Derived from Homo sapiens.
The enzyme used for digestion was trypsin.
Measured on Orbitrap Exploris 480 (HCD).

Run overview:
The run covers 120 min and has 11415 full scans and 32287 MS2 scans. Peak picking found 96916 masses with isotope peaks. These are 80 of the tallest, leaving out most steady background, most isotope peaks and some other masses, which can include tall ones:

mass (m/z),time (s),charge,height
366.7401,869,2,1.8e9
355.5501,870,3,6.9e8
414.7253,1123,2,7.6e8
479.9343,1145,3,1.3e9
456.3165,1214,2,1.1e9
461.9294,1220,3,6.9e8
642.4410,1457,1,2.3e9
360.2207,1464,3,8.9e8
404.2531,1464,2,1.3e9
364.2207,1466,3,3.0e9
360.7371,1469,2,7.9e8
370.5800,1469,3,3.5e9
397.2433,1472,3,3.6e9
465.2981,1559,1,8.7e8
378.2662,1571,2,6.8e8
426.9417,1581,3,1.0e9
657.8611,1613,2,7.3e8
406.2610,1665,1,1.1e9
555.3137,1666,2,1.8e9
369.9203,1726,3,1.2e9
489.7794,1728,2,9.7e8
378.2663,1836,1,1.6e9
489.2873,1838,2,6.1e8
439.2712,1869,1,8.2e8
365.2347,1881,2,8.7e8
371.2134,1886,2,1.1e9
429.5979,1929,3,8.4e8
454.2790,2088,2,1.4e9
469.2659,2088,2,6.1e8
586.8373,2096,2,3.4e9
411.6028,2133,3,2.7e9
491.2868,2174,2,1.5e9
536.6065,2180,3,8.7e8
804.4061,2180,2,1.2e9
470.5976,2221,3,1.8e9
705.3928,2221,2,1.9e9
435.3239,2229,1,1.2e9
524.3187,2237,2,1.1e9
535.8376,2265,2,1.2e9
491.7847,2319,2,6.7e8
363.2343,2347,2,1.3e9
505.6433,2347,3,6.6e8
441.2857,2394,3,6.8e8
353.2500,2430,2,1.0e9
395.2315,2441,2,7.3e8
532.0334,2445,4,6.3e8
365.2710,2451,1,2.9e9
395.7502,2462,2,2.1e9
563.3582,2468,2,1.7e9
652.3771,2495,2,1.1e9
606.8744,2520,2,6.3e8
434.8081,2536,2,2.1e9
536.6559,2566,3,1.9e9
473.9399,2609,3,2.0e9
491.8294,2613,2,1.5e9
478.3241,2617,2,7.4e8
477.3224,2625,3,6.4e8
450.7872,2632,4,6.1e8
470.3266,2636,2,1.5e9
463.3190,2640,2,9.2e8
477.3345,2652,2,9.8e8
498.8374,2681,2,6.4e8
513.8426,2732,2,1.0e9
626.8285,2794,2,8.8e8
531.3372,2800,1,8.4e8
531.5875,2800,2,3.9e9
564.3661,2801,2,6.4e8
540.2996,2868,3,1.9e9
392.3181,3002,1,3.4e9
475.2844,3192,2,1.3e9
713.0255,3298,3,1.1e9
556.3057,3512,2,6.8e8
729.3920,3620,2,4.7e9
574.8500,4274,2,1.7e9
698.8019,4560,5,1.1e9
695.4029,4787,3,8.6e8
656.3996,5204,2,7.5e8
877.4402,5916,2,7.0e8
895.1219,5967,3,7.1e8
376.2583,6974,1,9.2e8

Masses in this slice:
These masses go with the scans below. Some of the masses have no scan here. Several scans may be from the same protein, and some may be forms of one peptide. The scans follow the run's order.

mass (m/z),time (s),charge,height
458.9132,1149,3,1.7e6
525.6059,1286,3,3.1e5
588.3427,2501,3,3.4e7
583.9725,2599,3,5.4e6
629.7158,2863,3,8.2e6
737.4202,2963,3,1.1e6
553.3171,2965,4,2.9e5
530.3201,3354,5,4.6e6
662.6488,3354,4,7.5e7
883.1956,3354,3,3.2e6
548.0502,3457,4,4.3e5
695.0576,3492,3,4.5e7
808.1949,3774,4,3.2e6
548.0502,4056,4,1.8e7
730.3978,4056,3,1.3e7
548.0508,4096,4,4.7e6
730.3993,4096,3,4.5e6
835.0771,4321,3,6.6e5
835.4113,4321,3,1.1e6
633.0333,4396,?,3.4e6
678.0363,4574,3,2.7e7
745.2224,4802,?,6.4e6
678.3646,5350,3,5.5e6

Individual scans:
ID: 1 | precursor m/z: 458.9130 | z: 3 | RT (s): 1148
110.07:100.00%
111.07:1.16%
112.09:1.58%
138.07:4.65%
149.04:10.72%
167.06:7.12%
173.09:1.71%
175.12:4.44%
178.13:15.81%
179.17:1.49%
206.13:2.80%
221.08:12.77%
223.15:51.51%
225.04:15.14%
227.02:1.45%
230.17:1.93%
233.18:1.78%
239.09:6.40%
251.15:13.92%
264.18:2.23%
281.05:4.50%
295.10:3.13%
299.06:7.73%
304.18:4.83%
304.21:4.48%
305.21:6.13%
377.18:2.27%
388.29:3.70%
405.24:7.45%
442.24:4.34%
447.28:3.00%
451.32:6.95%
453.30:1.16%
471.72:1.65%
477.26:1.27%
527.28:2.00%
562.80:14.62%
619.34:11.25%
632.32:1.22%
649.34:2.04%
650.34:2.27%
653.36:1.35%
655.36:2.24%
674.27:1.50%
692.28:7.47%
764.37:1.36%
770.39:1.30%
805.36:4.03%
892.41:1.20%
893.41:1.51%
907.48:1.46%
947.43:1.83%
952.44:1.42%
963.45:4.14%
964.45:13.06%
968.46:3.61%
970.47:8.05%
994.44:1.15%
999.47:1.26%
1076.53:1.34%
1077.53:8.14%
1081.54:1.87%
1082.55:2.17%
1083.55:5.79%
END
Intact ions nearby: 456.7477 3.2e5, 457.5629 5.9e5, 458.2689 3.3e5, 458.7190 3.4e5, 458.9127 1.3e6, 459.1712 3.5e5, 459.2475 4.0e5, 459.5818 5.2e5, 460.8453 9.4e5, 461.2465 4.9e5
What it could be:
* HIAEDSDRK[TMTpro]	99%
Annotated peaks: 451.32 = y1 | 304.21 = y2++ | 405.24 = y4++ | 527.28 = y6++ | 562.80 = y7++ | 619.34 = y8++ | 251.15 = b2 | 907.48 = y5-NH3 | 304.18 = b3-H2O | 223.15 = a2 | 110.07 = Imm-H | 112.09 = Imm-R-NH3 | 305.21 = cleaved tag

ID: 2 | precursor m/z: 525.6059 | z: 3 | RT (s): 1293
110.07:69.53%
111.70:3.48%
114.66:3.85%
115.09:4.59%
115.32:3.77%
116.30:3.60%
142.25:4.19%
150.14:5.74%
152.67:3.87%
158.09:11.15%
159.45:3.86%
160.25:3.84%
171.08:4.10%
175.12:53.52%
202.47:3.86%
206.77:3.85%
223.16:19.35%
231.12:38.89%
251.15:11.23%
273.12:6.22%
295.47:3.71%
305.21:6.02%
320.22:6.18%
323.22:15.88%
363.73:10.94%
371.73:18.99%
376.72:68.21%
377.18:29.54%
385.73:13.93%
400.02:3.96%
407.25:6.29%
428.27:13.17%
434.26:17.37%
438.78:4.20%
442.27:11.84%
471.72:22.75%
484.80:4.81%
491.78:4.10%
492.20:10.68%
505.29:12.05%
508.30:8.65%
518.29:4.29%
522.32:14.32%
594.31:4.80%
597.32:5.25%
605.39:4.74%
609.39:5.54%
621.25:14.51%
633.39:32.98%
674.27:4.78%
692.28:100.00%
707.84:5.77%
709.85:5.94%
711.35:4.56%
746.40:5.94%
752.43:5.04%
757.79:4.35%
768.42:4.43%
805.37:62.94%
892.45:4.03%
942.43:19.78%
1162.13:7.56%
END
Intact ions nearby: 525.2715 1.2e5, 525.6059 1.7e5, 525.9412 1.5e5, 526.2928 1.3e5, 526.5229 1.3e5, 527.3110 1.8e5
What it could be:
* EAK[TMTpro]HIAEDSDR	99%
Annotated peaks: 175.12 = y1 | 377.18 = y3 | 492.20 = y4 | 621.25 = y5 | 692.28 = y6 | 805.37 = y7 | 942.43 = y8 | 471.72 = y8++ | 633.39 = b3 | 385.73 = b4++ | 442.27 = b5++ | 158.09 = y1-NH3 | 273.12 = y2-NH3 | 674.27 = y6-H2O | 752.43 = b4-H2O | 376.72 = b4-H2O++ | 605.39 = a3 | 223.16 = int. HI-CO | 251.15 = int. HI | 110.07 = Imm-H | 305.21 = cleaved tag

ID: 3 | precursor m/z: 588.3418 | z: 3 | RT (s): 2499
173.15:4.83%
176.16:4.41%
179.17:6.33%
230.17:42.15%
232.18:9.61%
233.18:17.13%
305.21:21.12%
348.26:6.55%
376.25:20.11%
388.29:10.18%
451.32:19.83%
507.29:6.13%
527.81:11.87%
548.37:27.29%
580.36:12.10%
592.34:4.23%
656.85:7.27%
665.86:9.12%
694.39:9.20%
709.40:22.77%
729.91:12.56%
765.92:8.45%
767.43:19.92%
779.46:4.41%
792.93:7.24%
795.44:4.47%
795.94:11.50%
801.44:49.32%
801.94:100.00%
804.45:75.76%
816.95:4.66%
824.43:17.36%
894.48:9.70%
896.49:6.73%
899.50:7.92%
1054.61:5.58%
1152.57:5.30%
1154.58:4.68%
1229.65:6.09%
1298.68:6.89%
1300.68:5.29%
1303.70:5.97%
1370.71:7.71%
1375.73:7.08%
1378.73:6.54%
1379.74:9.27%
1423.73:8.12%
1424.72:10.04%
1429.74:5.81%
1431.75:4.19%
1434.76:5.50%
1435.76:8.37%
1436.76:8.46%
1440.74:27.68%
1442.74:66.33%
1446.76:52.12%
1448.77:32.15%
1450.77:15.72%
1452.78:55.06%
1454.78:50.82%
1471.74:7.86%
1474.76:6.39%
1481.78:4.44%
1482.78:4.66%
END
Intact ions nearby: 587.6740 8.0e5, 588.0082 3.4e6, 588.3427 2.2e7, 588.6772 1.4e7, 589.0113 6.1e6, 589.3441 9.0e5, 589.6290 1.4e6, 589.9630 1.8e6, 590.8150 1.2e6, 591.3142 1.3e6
What it could be:
* [TMTpro]-AMK[TMTpro]DEEK[TMTpro]	90%
Annotated peaks: 451.32 = y1 | 580.36 = y2 | 709.40 = y3 | 824.43 = y4 | 694.39 = y6++ | 376.25 = b1 | 507.29 = b2 | 1054.61 = b4 | 527.81 = b4++ | 592.34 = b5++ | 656.85 = b6++ | 348.26 = a1 | 305.21 = cleaved tag

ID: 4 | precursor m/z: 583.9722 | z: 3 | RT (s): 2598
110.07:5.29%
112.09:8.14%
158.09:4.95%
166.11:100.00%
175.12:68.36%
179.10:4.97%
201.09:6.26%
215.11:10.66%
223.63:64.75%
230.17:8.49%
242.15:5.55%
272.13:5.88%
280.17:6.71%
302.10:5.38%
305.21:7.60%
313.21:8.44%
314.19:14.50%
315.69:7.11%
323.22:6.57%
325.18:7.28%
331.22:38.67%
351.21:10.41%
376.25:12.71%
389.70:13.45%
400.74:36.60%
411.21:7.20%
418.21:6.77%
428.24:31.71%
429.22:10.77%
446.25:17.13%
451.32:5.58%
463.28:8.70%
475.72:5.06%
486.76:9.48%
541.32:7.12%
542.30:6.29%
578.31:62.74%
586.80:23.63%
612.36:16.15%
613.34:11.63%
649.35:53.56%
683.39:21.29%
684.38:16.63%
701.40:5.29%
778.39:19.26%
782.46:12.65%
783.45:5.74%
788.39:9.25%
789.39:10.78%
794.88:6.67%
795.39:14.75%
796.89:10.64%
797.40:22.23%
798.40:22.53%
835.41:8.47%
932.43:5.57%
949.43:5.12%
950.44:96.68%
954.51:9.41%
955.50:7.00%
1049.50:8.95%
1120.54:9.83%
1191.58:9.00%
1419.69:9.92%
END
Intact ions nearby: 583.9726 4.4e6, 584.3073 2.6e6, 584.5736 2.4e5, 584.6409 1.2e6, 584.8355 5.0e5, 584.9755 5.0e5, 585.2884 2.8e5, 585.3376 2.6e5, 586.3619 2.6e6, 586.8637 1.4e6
What it could be:
* [TMTpro]-ASDAEGDVAALN[Deamidated]RR	99%
Annotated peaks: 175.12 = y1 | 331.22 = y2 | 166.11 = y2++ | 446.25 = y3 | 223.63 = y3++ | 280.17 = y4++ | 315.69 = y5++ | 701.40 = y6 | 351.21 = y6++ | 400.74 = y7++ | 486.76 = y9++ | 586.80 = y11++ | 376.25 = b1 | 463.28 = b2 | 578.31 = b3 | 649.35 = b4 | 778.39 = b5 | 835.41 = b6 | 950.44 = b7 | 1049.50 = b8 | 1120.54 = b9 | 1191.58 = b10 | 1419.69 = b12 | 788.39 = b13++ | 158.09 = y1-NH3 | 313.21 = y2-H2O | 314.19 = y2-NH3 | 428.24 = y3-H2O | 429.22 = y3-NH3 | 215.11 = y3-NH3++ | 541.32 = y4-H2O | 542.30 = y4-NH3 | 613.34 = y5-NH3 | 684.38 = y6-NH3 | 783.45 = y7-NH3 | 954.51 = y9-H2O | 955.50 = y9-NH3 | 932.43 = b7-H2O | 201.09 = int. AE | 242.15 = int. VAA | 272.13 = int. N[Deamidated]R | 302.10 = int. EGD | 112.09 = Imm-R-NH3 | 305.21 = cleaved tag

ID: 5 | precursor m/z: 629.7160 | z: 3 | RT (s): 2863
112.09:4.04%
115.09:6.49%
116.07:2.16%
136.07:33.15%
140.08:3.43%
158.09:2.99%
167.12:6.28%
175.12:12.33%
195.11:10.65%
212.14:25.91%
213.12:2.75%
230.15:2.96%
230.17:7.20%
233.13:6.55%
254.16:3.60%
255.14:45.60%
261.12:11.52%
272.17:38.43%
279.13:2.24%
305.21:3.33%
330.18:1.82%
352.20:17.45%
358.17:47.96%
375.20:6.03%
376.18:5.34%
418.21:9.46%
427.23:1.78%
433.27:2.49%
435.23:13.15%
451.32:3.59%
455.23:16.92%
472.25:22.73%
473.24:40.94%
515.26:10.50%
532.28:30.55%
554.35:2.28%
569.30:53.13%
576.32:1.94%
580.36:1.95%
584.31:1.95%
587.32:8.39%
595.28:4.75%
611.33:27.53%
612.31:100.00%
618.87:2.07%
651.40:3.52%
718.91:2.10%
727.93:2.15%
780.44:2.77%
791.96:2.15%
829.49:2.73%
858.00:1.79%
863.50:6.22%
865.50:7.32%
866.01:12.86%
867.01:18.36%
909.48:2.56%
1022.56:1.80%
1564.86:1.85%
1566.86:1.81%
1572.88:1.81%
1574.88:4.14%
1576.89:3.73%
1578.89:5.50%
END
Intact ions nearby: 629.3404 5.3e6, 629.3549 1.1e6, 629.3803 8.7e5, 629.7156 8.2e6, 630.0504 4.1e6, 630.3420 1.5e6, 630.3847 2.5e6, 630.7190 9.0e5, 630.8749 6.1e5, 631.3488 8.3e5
What it could be:
* [TMTpro]-QK[TMTpro]LEEAEK[TMTpro]	90%
Annotated peaks: 451.32 = y1 | 580.36 = y2 | 651.40 = y3 | 780.44 = y4 | 909.48 = y5 | 1022.56 = y6 | 727.93 = y7++ | 433.27 = b1 | 554.35 = b4++ | 618.87 = b5++ | 718.91 = b7++ | 305.21 = cleaved tag

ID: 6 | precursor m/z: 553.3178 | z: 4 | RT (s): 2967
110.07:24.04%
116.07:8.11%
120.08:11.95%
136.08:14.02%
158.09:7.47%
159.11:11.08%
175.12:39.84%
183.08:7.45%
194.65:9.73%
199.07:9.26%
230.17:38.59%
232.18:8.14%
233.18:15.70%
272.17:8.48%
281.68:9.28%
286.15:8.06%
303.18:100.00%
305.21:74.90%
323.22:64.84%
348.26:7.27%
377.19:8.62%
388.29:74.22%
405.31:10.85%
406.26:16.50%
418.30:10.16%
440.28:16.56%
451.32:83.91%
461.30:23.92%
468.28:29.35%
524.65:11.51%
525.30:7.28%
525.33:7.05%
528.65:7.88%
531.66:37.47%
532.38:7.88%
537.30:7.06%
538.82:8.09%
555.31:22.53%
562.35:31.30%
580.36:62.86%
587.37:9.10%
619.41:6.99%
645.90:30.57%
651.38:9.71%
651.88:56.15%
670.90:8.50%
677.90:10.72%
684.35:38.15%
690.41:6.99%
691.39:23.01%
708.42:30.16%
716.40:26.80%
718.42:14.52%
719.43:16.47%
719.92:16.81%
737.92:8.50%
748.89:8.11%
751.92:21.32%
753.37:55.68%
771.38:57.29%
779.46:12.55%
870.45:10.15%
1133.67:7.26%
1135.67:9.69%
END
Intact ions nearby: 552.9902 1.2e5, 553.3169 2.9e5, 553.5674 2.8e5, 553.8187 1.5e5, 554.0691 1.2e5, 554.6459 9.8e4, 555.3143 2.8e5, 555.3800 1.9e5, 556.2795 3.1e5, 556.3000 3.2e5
What it could be:
* [TMTpro]-YSESVK[TMTpro]EAQEK[TMTpro]	99%
Annotated peaks: 451.32 = y1 | 580.36 = y2 | 708.42 = y3 | 779.46 = y4 | 670.90 = y6++ | 468.28 = b1 | 555.31 = b2 | 684.35 = b3 | 771.38 = b4 | 870.45 = b5 | 651.88 = b6++ | 716.40 = b7++ | 751.92 = b8++ | 562.35 = y2-H2O | 281.68 = y2-H2O++ | 690.41 = y3-H2O | 691.39 = y3-NH3 | 537.30 = b2-H2O | 753.37 = b4-H2O | 440.28 = a1 | 532.38 = int. VK[TMTpro] | 619.41 = int. SVK[TMTpro] | 136.08 = Imm-Y | 305.21 = cleaved tag

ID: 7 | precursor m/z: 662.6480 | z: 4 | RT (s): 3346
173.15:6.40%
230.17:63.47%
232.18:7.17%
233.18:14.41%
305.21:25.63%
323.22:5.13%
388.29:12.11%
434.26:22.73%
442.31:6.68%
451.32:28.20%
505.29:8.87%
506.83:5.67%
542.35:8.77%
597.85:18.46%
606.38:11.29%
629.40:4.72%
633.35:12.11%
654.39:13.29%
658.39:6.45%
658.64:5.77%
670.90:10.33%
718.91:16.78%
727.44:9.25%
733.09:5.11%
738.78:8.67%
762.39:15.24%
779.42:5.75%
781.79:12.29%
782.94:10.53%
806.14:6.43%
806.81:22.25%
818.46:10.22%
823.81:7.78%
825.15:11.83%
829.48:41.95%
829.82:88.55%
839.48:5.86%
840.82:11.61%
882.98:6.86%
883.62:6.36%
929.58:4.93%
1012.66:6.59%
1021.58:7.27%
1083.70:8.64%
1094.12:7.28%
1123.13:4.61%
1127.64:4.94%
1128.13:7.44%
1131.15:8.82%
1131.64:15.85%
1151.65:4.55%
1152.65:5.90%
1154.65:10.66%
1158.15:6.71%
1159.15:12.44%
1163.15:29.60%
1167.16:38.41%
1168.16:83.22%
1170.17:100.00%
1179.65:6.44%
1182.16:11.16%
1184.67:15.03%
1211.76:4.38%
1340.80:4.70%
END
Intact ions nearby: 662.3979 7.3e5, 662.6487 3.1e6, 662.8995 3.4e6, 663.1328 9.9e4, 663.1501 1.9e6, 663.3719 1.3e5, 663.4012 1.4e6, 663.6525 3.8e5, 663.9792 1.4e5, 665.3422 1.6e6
What it could be:
* [TMTpro]-EAQEK[TMTpro]LEQAEK[TMTpro]K[TMTpro]	99%
Annotated peaks: 451.32 = y1 | 883.62 = y2 | 442.31 = y2++ | 1012.66 = y3 | 506.83 = y3++ | 1083.70 = y4 | 542.35 = y4++ | 1211.76 = y5 | 606.38 = y5++ | 1340.80 = y6 | 670.90 = y6++ | 727.44 = y7++ | 629.40 = y8+++ | 738.78 = y11+++ | 434.26 = b1 | 505.29 = b2 | 633.35 = b3 | 762.39 = b4 | 597.85 = b5++ | 654.39 = b6++ | 718.91 = b7++ | 782.94 = b8++ | 818.46 = b9++ | 882.98 = b10++ | 733.09 = b11+++ | 658.39 = precursor-NH3++++ | 305.21 = cleaved tag | 658.64 = precursor-NH3++++ iso1

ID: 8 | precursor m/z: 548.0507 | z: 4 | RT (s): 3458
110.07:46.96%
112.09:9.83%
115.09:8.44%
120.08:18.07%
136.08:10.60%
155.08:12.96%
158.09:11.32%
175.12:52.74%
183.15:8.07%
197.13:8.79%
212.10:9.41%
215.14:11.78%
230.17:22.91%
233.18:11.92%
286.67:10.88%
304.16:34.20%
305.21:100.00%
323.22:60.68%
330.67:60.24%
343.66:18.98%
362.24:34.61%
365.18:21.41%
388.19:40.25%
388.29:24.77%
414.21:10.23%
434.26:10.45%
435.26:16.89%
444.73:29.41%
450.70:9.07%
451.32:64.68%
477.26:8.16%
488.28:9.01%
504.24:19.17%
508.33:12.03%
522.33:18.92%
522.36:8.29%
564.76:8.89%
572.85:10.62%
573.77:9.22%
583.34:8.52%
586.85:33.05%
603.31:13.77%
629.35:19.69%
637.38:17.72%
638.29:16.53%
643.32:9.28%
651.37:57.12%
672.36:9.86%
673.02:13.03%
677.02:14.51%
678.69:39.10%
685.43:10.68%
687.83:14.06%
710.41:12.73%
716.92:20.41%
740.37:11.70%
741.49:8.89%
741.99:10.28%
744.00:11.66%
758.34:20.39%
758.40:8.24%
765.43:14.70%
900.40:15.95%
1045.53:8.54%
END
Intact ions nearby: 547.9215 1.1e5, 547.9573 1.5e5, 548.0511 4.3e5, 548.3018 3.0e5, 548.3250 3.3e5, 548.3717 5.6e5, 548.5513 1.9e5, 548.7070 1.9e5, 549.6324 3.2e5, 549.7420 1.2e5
What it could be:
* [TMTpro]-RIQLVEEELDRAQ[Deamidated]ER	98%
Annotated peaks: 175.12 = y1 | 304.16 = y2 | 504.24 = y4 | 330.67 = y5++ | 388.19 = y6++ | 444.73 = y7++ | 573.77 = y9++ | 638.29 = y10++ | 687.83 = y11++ | 522.33 = b6++ | 586.85 = b7++ | 651.37 = b8++ | 765.43 = b10++ | 629.35 = b13+++ | 672.36 = b14+++ | 158.09 = y1-NH3 | 643.32 = y5-NH3 | 758.34 = y6-NH3 | 564.76 = y9-H2O++ | 685.43 = b3-NH3 | 112.09 = Imm-R-NH3 | 305.21 = cleaved tag

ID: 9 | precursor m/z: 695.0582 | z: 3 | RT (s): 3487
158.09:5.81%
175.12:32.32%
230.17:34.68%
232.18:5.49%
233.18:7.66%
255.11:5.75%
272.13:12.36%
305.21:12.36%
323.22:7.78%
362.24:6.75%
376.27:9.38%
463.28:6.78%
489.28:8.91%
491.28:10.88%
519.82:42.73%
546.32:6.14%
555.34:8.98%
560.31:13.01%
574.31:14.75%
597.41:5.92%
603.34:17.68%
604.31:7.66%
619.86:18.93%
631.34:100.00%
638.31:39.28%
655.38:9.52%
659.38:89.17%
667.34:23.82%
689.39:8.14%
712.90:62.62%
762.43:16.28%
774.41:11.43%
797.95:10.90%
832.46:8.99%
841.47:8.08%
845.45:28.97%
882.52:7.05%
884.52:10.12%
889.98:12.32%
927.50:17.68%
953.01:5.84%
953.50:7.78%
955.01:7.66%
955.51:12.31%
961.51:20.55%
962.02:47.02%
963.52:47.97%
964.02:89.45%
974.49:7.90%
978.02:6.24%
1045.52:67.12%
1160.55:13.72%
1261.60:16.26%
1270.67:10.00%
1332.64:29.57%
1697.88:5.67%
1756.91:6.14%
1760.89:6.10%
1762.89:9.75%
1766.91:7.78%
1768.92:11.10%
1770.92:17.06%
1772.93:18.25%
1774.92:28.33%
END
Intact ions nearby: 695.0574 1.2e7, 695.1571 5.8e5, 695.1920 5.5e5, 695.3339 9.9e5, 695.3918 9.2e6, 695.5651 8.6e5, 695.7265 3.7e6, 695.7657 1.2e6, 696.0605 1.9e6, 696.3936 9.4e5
What it could be: unidentified

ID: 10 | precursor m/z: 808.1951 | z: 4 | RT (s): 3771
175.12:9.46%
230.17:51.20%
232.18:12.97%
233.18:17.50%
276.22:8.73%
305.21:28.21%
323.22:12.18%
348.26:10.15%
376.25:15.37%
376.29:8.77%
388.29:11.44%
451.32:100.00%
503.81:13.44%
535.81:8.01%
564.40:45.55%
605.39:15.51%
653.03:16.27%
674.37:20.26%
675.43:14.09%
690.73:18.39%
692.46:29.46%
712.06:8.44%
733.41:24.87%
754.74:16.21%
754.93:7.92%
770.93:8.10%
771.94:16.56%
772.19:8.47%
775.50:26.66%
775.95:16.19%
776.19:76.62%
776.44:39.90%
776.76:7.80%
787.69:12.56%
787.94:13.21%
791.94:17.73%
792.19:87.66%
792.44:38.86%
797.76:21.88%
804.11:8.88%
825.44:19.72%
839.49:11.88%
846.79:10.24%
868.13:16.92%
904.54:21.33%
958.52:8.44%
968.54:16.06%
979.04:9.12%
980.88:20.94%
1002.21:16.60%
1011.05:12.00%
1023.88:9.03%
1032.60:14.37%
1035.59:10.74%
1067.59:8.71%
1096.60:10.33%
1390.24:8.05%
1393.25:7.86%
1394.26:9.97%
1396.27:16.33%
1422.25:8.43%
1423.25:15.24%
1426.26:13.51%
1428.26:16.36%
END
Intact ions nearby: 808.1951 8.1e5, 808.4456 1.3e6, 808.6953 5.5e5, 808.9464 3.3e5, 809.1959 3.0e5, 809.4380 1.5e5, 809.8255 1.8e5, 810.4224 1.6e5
What it could be:
* [TMTpro]-AM[Oxidation]K[TMTpro]DEEK[TMTpro]MELQEM[Oxidation]QLK[TMTpro]	50%
* [TMTpro]-AM[Oxidation]K[TMTpro]DEEK[TMTpro]MEIQEM[Oxidation]QLK[TMTpro]	45%
Mass alone cannot separate the I and L versions.
Annotated peaks (first sequence): 451.32 = y1 | 564.40 = y2 | 692.46 = y3 | 839.49 = y4 | 968.54 = y5 | 1096.60 = y6 | 376.25 = b1 | 535.81 = b4++ | 1011.05 = b9++ | 674.37 = b9+++ | 1067.59 = b10++ | 712.06 = b10+++ | 754.74 = b11+++ | 797.76 = b12+++ | 675.43 = y3-NH3 | 775.50 = y4-CH4SO | 904.54 = y5-CH4SO | 1032.60 = y6-CH4SO | 348.26 = a1 | 792.19 = precursor-CH4SO++++ | 305.21 = cleaved tag | 792.44 = precursor-CH4SO++++ iso1

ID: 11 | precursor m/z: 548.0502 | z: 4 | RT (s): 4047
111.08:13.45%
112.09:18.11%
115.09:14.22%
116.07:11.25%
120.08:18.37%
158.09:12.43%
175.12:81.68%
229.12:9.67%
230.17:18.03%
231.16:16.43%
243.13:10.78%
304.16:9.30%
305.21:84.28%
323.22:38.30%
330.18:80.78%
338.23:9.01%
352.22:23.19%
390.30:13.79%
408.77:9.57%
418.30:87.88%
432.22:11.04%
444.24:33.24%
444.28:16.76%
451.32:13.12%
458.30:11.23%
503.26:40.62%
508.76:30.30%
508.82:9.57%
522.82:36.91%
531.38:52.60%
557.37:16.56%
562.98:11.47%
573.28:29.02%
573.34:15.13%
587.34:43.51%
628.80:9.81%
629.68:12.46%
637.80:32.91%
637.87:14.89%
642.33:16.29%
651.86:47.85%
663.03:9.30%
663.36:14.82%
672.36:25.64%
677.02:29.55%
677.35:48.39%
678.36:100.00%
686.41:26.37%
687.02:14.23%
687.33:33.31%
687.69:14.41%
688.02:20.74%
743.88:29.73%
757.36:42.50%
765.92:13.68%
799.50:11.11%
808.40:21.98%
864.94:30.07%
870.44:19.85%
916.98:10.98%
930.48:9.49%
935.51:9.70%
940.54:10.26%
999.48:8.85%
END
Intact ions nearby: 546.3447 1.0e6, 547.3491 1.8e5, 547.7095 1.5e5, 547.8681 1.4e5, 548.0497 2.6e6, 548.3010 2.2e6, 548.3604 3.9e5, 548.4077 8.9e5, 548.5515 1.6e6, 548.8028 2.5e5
Same precursor as scan 8, but 10 min later. A modification may sit on another residue here, which would move the fragments between the two sites. Shared peaks include scan 8's b14+++, y1 and y2.
What it could be:
* [TMTpro]-RIQ[Deamidated]LVEEELDRAQER	98%
Annotated peaks: 175.12 = y1 | 304.16 = y2 | 432.22 = y3 | 503.26 = y4 | 330.18 = y5++ | 444.24 = y7++ | 508.76 = y8++ | 573.28 = y9++ | 637.80 = y10++ | 687.33 = y11++ | 743.88 = y12++ | 808.40 = y13++ | 864.94 = y14++ | 231.16 = b1++ | 352.22 = b3++ | 408.77 = b4++ | 458.30 = b5++ | 522.82 = b6++ | 587.34 = b7++ | 651.86 = b8++ | 765.92 = b10++ | 562.98 = b11+++ | 672.36 = b14+++ | 158.09 = y1-NH3 | 642.33 = y5-NH3 | 757.36 = y6-NH3 | 870.44 = y7-NH3 | 999.48 = y8-NH3 | 628.80 = y10-H2O++ | 557.37 = b2-NH3 | 686.41 = b3-NH3 | 799.50 = b4-NH3 | 229.12 = int. VE | 243.13 = int. IQ[Deamidated] | 112.09 = Imm-R-NH3 | 305.21 = cleaved tag

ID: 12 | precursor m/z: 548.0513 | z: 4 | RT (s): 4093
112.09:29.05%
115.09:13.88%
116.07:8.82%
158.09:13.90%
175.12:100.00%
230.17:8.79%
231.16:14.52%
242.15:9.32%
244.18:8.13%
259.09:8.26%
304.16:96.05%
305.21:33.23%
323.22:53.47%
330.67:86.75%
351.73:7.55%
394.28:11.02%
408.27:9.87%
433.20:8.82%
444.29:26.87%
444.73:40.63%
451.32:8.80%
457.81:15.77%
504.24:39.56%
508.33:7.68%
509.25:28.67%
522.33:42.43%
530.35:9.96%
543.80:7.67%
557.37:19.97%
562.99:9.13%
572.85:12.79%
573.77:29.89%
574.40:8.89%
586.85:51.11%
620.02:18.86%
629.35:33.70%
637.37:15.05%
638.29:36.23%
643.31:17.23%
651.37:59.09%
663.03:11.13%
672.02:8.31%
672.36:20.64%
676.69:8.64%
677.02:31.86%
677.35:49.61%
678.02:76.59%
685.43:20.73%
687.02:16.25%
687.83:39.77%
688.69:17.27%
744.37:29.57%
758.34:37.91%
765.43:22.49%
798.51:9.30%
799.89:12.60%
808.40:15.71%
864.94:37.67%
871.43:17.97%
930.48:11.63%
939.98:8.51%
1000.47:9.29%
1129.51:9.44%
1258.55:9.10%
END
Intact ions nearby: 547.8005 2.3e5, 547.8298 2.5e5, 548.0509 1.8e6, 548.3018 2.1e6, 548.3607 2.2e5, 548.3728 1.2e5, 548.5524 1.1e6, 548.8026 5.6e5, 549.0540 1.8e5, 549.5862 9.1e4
Same precursor as scan 8, but 11 min later. The peaks in common include that scan's y1, y2, y4, y5++, y7++, y9++, y10++ and y11++.
What it could be:
* [TMTpro]-RIQLVEEELDRAQ[Deamidated]ER	98%
Annotated peaks: 175.12 = y1 | 304.16 = y2 | 433.20 = y3 | 504.24 = y4 | 330.67 = y5++ | 444.73 = y7++ | 509.25 = y8++ | 573.77 = y9++ | 638.29 = y10++ | 687.83 = y11++ | 744.37 = y12++ | 808.40 = y13++ | 864.94 = y14++ | 231.16 = b1++ | 574.40 = b2 | 351.73 = b3++ | 408.27 = b4++ | 457.81 = b5++ | 522.33 = b6++ | 586.85 = b7++ | 651.37 = b8++ | 765.43 = b10++ | 629.35 = b13+++ | 672.36 = b14+++ | 158.09 = y1-NH3 | 643.31 = y5-NH3 | 758.34 = y6-NH3 | 871.43 = y7-NH3 | 1000.47 = y8-NH3 | 1129.51 = y9-NH3 | 1258.55 = y10-NH3 | 799.89 = y13-NH3++ | 557.37 = b2-NH3 | 685.43 = b3-NH3 | 798.51 = b4-NH3 | 543.80 = precursor-NH3++++ | 242.15 = int. IQ | 259.09 = int. EE | 112.09 = Imm-R-NH3 | 305.21 = cleaved tag

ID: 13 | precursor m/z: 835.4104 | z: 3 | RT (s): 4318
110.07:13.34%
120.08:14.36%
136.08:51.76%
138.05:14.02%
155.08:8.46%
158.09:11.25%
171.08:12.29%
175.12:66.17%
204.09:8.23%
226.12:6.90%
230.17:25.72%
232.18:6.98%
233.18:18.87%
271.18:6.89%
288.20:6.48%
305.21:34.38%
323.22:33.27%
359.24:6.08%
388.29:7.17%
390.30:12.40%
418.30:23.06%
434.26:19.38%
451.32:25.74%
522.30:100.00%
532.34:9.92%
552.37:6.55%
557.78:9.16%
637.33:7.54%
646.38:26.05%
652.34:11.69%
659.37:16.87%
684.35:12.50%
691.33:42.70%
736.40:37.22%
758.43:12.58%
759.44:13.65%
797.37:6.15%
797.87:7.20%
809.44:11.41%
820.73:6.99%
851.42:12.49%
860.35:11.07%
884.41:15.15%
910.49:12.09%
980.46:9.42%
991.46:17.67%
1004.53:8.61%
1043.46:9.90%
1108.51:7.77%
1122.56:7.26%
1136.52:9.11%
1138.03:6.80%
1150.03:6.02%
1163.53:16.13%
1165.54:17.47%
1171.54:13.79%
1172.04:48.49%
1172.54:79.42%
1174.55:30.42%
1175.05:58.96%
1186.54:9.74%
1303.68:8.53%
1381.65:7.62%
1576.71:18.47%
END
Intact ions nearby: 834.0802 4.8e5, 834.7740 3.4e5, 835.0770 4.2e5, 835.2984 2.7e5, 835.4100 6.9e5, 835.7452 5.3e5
What it could be:
* [TMTpro]-INNYTPDMNREDVDYAIR as its M+1 isotope	99%
Annotated peaks: 175.12 = y1 | 288.20 = y2 | 359.24 = y3 | 522.30 = y4 | 637.33 = y5 | 736.40 = y6 | 851.42 = y7 | 980.46 = y8 | 1381.65 = y11 | 691.33 = y11++ | 797.37 = y13++ | 1043.46 = y17++ | 418.30 = b1 | 532.34 = b2 | 646.38 = b3 | 809.44 = b4 | 910.49 = b5 | 1122.56 = b7 | 884.41 = b12++ | 991.46 = b14++ | 1108.51 = b16++ | 158.09 = y1-NH3 | 271.18 = y2-NH3 | 1576.71 = y13-NH3 | 390.30 = a1 | 136.08 = Imm-Y | 305.21 = cleaved tag | 797.87 = y13++ iso1

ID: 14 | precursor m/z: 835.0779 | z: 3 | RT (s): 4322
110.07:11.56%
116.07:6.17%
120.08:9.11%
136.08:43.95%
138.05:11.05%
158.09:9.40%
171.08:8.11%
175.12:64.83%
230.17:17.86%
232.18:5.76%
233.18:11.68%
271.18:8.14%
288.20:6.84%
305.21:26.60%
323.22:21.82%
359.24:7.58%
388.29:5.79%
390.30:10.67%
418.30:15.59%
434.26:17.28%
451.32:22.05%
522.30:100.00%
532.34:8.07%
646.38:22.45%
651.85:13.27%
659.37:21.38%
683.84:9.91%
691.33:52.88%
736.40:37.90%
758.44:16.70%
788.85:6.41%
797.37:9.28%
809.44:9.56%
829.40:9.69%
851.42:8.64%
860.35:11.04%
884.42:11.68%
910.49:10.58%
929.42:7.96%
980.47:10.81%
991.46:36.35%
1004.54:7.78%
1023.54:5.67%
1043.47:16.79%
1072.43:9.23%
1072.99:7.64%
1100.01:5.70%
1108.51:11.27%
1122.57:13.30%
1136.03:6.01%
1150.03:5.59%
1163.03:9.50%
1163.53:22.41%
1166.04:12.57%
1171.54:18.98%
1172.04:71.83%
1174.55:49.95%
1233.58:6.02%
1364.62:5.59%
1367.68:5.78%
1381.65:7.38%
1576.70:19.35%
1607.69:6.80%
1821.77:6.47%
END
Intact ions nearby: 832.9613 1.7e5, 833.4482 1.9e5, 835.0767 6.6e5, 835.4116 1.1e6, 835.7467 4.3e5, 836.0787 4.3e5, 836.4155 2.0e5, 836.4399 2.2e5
What it could be:
* [TMTpro]-INNYTPDMNREDVDYAIR	99%
Annotated peaks: 175.12 = y1 | 288.20 = y2 | 359.24 = y3 | 522.30 = y4 | 736.40 = y6 | 851.42 = y7 | 980.47 = y8 | 1381.65 = y11 | 691.33 = y11++ | 797.37 = y13++ | 929.42 = y15++ | 1043.47 = y17++ | 418.30 = b1 | 532.34 = b2 | 646.38 = b3 | 809.44 = b4 | 910.49 = b5 | 1122.57 = b7 | 884.42 = b12++ | 991.46 = b14++ | 1072.99 = b15++ | 1108.51 = b16++ | 158.09 = y1-NH3 | 271.18 = y2-NH3 | 1233.58 = y10-NH3 | 1364.62 = y11-NH3 | 1576.70 = y13-NH3 | 788.85 = y13-NH3++ | 1100.01 = b16-NH3++ | 390.30 = a1 | 829.40 = precursor-NH3+++ | 136.08 = Imm-Y | 305.21 = cleaved tag

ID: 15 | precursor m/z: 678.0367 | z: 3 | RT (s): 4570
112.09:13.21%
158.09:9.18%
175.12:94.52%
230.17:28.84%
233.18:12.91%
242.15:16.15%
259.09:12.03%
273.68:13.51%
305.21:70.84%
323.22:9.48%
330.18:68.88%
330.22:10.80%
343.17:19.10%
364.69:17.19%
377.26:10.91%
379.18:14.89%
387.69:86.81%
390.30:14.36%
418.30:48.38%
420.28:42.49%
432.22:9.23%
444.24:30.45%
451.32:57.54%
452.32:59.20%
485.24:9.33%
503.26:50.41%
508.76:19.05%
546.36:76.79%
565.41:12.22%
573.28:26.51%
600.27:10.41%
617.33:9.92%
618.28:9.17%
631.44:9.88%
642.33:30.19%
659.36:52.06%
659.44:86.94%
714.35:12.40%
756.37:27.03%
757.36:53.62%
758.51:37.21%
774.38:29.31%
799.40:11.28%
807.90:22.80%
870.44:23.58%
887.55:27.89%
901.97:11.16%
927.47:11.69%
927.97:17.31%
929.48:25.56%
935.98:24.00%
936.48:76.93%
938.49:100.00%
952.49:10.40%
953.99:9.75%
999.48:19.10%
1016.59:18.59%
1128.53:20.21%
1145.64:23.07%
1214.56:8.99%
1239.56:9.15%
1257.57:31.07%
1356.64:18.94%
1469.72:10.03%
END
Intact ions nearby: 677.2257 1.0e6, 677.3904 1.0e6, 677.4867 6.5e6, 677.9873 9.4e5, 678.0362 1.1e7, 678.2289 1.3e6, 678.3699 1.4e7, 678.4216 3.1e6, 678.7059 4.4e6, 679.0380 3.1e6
Compared with scan 11, this peptide measures about 157.08 Da lighter. Recurring here: scan 11's y1, y3, y4, y5++, y7++, y8++ and y9++.
What it could be:
* [TMTpro]-IQLVEEELDRAQER	99%
Annotated peaks: 175.12 = y1 | 432.22 = y3 | 503.26 = y4 | 659.36 = y5 | 330.18 = y5++ | 774.38 = y6 | 387.69 = y6++ | 444.24 = y7++ | 508.76 = y8++ | 573.28 = y9++ | 807.90 = y13++ | 418.30 = b1 | 546.36 = b2 | 659.44 = b3 | 758.51 = b4 | 887.55 = b5 | 1016.59 = b6 | 1145.64 = b7 | 158.09 = y1-NH3 | 485.24 = y4-H2O | 642.33 = y5-NH3 | 756.37 = y6-H2O | 757.36 = y6-NH3 | 379.18 = y6-NH3++ | 870.44 = y7-NH3 | 999.48 = y8-NH3 | 1128.53 = y9-NH3 | 1257.57 = y10-NH3 | 1356.64 = y11-NH3 | 1469.72 = y12-NH3 | 799.40 = y13-NH3++ | 390.30 = a1 | 631.44 = a3 | 242.15 = int. QL | 259.09 = int. EE | 343.17 = int. DRA | 112.09 = Imm-R-NH3 | 305.21 = cleaved tag

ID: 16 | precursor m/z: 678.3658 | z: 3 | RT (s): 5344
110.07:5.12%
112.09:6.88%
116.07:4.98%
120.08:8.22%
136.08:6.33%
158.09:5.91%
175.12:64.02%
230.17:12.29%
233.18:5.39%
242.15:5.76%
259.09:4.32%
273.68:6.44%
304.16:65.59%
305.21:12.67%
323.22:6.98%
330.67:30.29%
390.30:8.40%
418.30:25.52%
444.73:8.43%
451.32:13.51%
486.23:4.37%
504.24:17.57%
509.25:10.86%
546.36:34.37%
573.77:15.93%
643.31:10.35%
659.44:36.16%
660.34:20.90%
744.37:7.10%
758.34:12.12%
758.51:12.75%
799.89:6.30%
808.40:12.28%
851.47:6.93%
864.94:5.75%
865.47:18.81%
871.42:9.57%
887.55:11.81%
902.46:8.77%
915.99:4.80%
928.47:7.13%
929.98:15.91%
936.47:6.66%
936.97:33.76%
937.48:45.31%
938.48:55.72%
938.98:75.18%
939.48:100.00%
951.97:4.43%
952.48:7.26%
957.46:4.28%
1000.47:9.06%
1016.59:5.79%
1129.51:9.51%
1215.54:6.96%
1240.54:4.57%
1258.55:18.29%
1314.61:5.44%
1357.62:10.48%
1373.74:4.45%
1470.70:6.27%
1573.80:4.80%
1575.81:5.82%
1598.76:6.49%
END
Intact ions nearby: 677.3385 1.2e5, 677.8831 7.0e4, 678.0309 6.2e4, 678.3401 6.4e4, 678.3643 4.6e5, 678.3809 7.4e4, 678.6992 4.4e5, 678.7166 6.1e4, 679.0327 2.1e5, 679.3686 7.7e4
Against scan 15, this peptide measures about 0.99 Da heavier. The peaks in common include scan 15's b1, b2, b3, b4, b5, b6 and y1. Shifted by that mass, divided by the ion's charge: scan 15's y4 to 504.24, y5 to 660.34, y5++ to 330.67, y7++ to 444.73, y8++ to 509.25.
What it could be:
* [TMTpro]-IQLVEEELDRAQ[Deamidated]ER	98%
Annotated peaks: 175.12 = y1 | 304.16 = y2 | 504.24 = y4 | 660.34 = y5 | 330.67 = y5++ | 444.73 = y7++ | 509.25 = y8++ | 573.77 = y9++ | 744.37 = y12++ | 808.40 = y13++ | 418.30 = b1 | 546.36 = b2 | 659.44 = b3 | 758.51 = b4 | 887.55 = b5 | 1016.59 = b6 | 1373.74 = b9 | 865.47 = b12++ | 158.09 = y1-NH3 | 486.23 = y4-H2O | 643.31 = y5-NH3 | 758.34 = y6-NH3 | 871.42 = y7-NH3 | 1000.47 = y8-NH3 | 1129.51 = y9-NH3 | 1258.55 = y10-NH3 | 1357.62 = y11-NH3 | 1470.70 = y12-NH3 | 1598.76 = y13-NH3 | 799.89 = y13-NH3++ | 390.30 = a1 | 242.15 = int. QL | 259.09 = int. EE | 112.09 = Imm-R-NH3 | 305.21 = cleaved tag

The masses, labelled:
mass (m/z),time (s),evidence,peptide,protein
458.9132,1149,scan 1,HIAEDSDRK[TMTpro],TPM2
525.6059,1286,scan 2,EAK[TMTpro]HIAEDSDR,TPM2
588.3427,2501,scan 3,[TMTpro]-AMK[TMTpro]DEEK[TMTpro],TPM2 (or a close relative)
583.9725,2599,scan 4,[TMTpro]-ASDAEGDVAALN[Deamidated]RR,a variant or close relative of TPM2
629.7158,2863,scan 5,[TMTpro]-QK[TMTpro]LEEAEK[TMTpro],TPM2 (or a close relative)
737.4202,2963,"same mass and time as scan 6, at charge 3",[TMTpro]-YSESVK[TMTpro]EAQEK[TMTpro],TPM2
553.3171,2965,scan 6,[TMTpro]-YSESVK[TMTpro]EAQEK[TMTpro],TPM2
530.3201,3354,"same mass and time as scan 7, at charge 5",[TMTpro]-EAQEK[TMTpro]LEQAEK[TMTpro]K[TMTpro],TPM2
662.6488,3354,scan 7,[TMTpro]-EAQEK[TMTpro]LEQAEK[TMTpro]K[TMTpro],TPM2
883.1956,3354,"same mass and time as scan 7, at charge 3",[TMTpro]-EAQEK[TMTpro]LEQAEK[TMTpro]K[TMTpro],TPM2
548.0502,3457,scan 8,[TMTpro]-RIQLVEEELDRAQ[Deamidated]ER,TPM2 (or a close relative)
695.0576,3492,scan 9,unassigned,-
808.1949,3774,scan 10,[TMTpro]-AM[Oxidation]K[TMTpro]DEEK[TMTpro]MELQEM[Oxidation]QLK[TMTpro] (I or L uncertain),TPM2 (or a close relative)
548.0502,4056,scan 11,[TMTpro]-RIQ[Deamidated]LVEEELDRAQER,TPM2 (or a close relative)
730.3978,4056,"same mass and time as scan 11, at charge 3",[TMTpro]-RIQ[Deamidated]LVEEELDRAQER,TPM2 (or a close relative)
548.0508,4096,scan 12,[TMTpro]-RIQLVEEELDRAQ[Deamidated]ER,TPM2 (or a close relative)
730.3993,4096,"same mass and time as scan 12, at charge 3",[TMTpro]-RIQLVEEELDRAQ[Deamidated]ER,TPM2 (or a close relative)
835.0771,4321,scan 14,[TMTpro]-INNYTPDMNREDVDYAIR,MMP12
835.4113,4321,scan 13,[TMTpro]-INNYTPDMNREDVDYAIR as its M+1 isotope,MMP12
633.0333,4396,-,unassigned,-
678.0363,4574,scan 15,[TMTpro]-IQLVEEELDRAQER,TPM2 (or a close relative)
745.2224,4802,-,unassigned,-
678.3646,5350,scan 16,[TMTpro]-IQLVEEELDRAQ[Deamidated]ER,TPM2 (or a close relative)

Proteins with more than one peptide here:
- Scans 1, 2, 3, 4, 5, 6, 7, 8, 10, 11, 12, 15 and 16: 10 peptides of Tropomyosin beta chain (TPM2, P07951) or of its close relatives.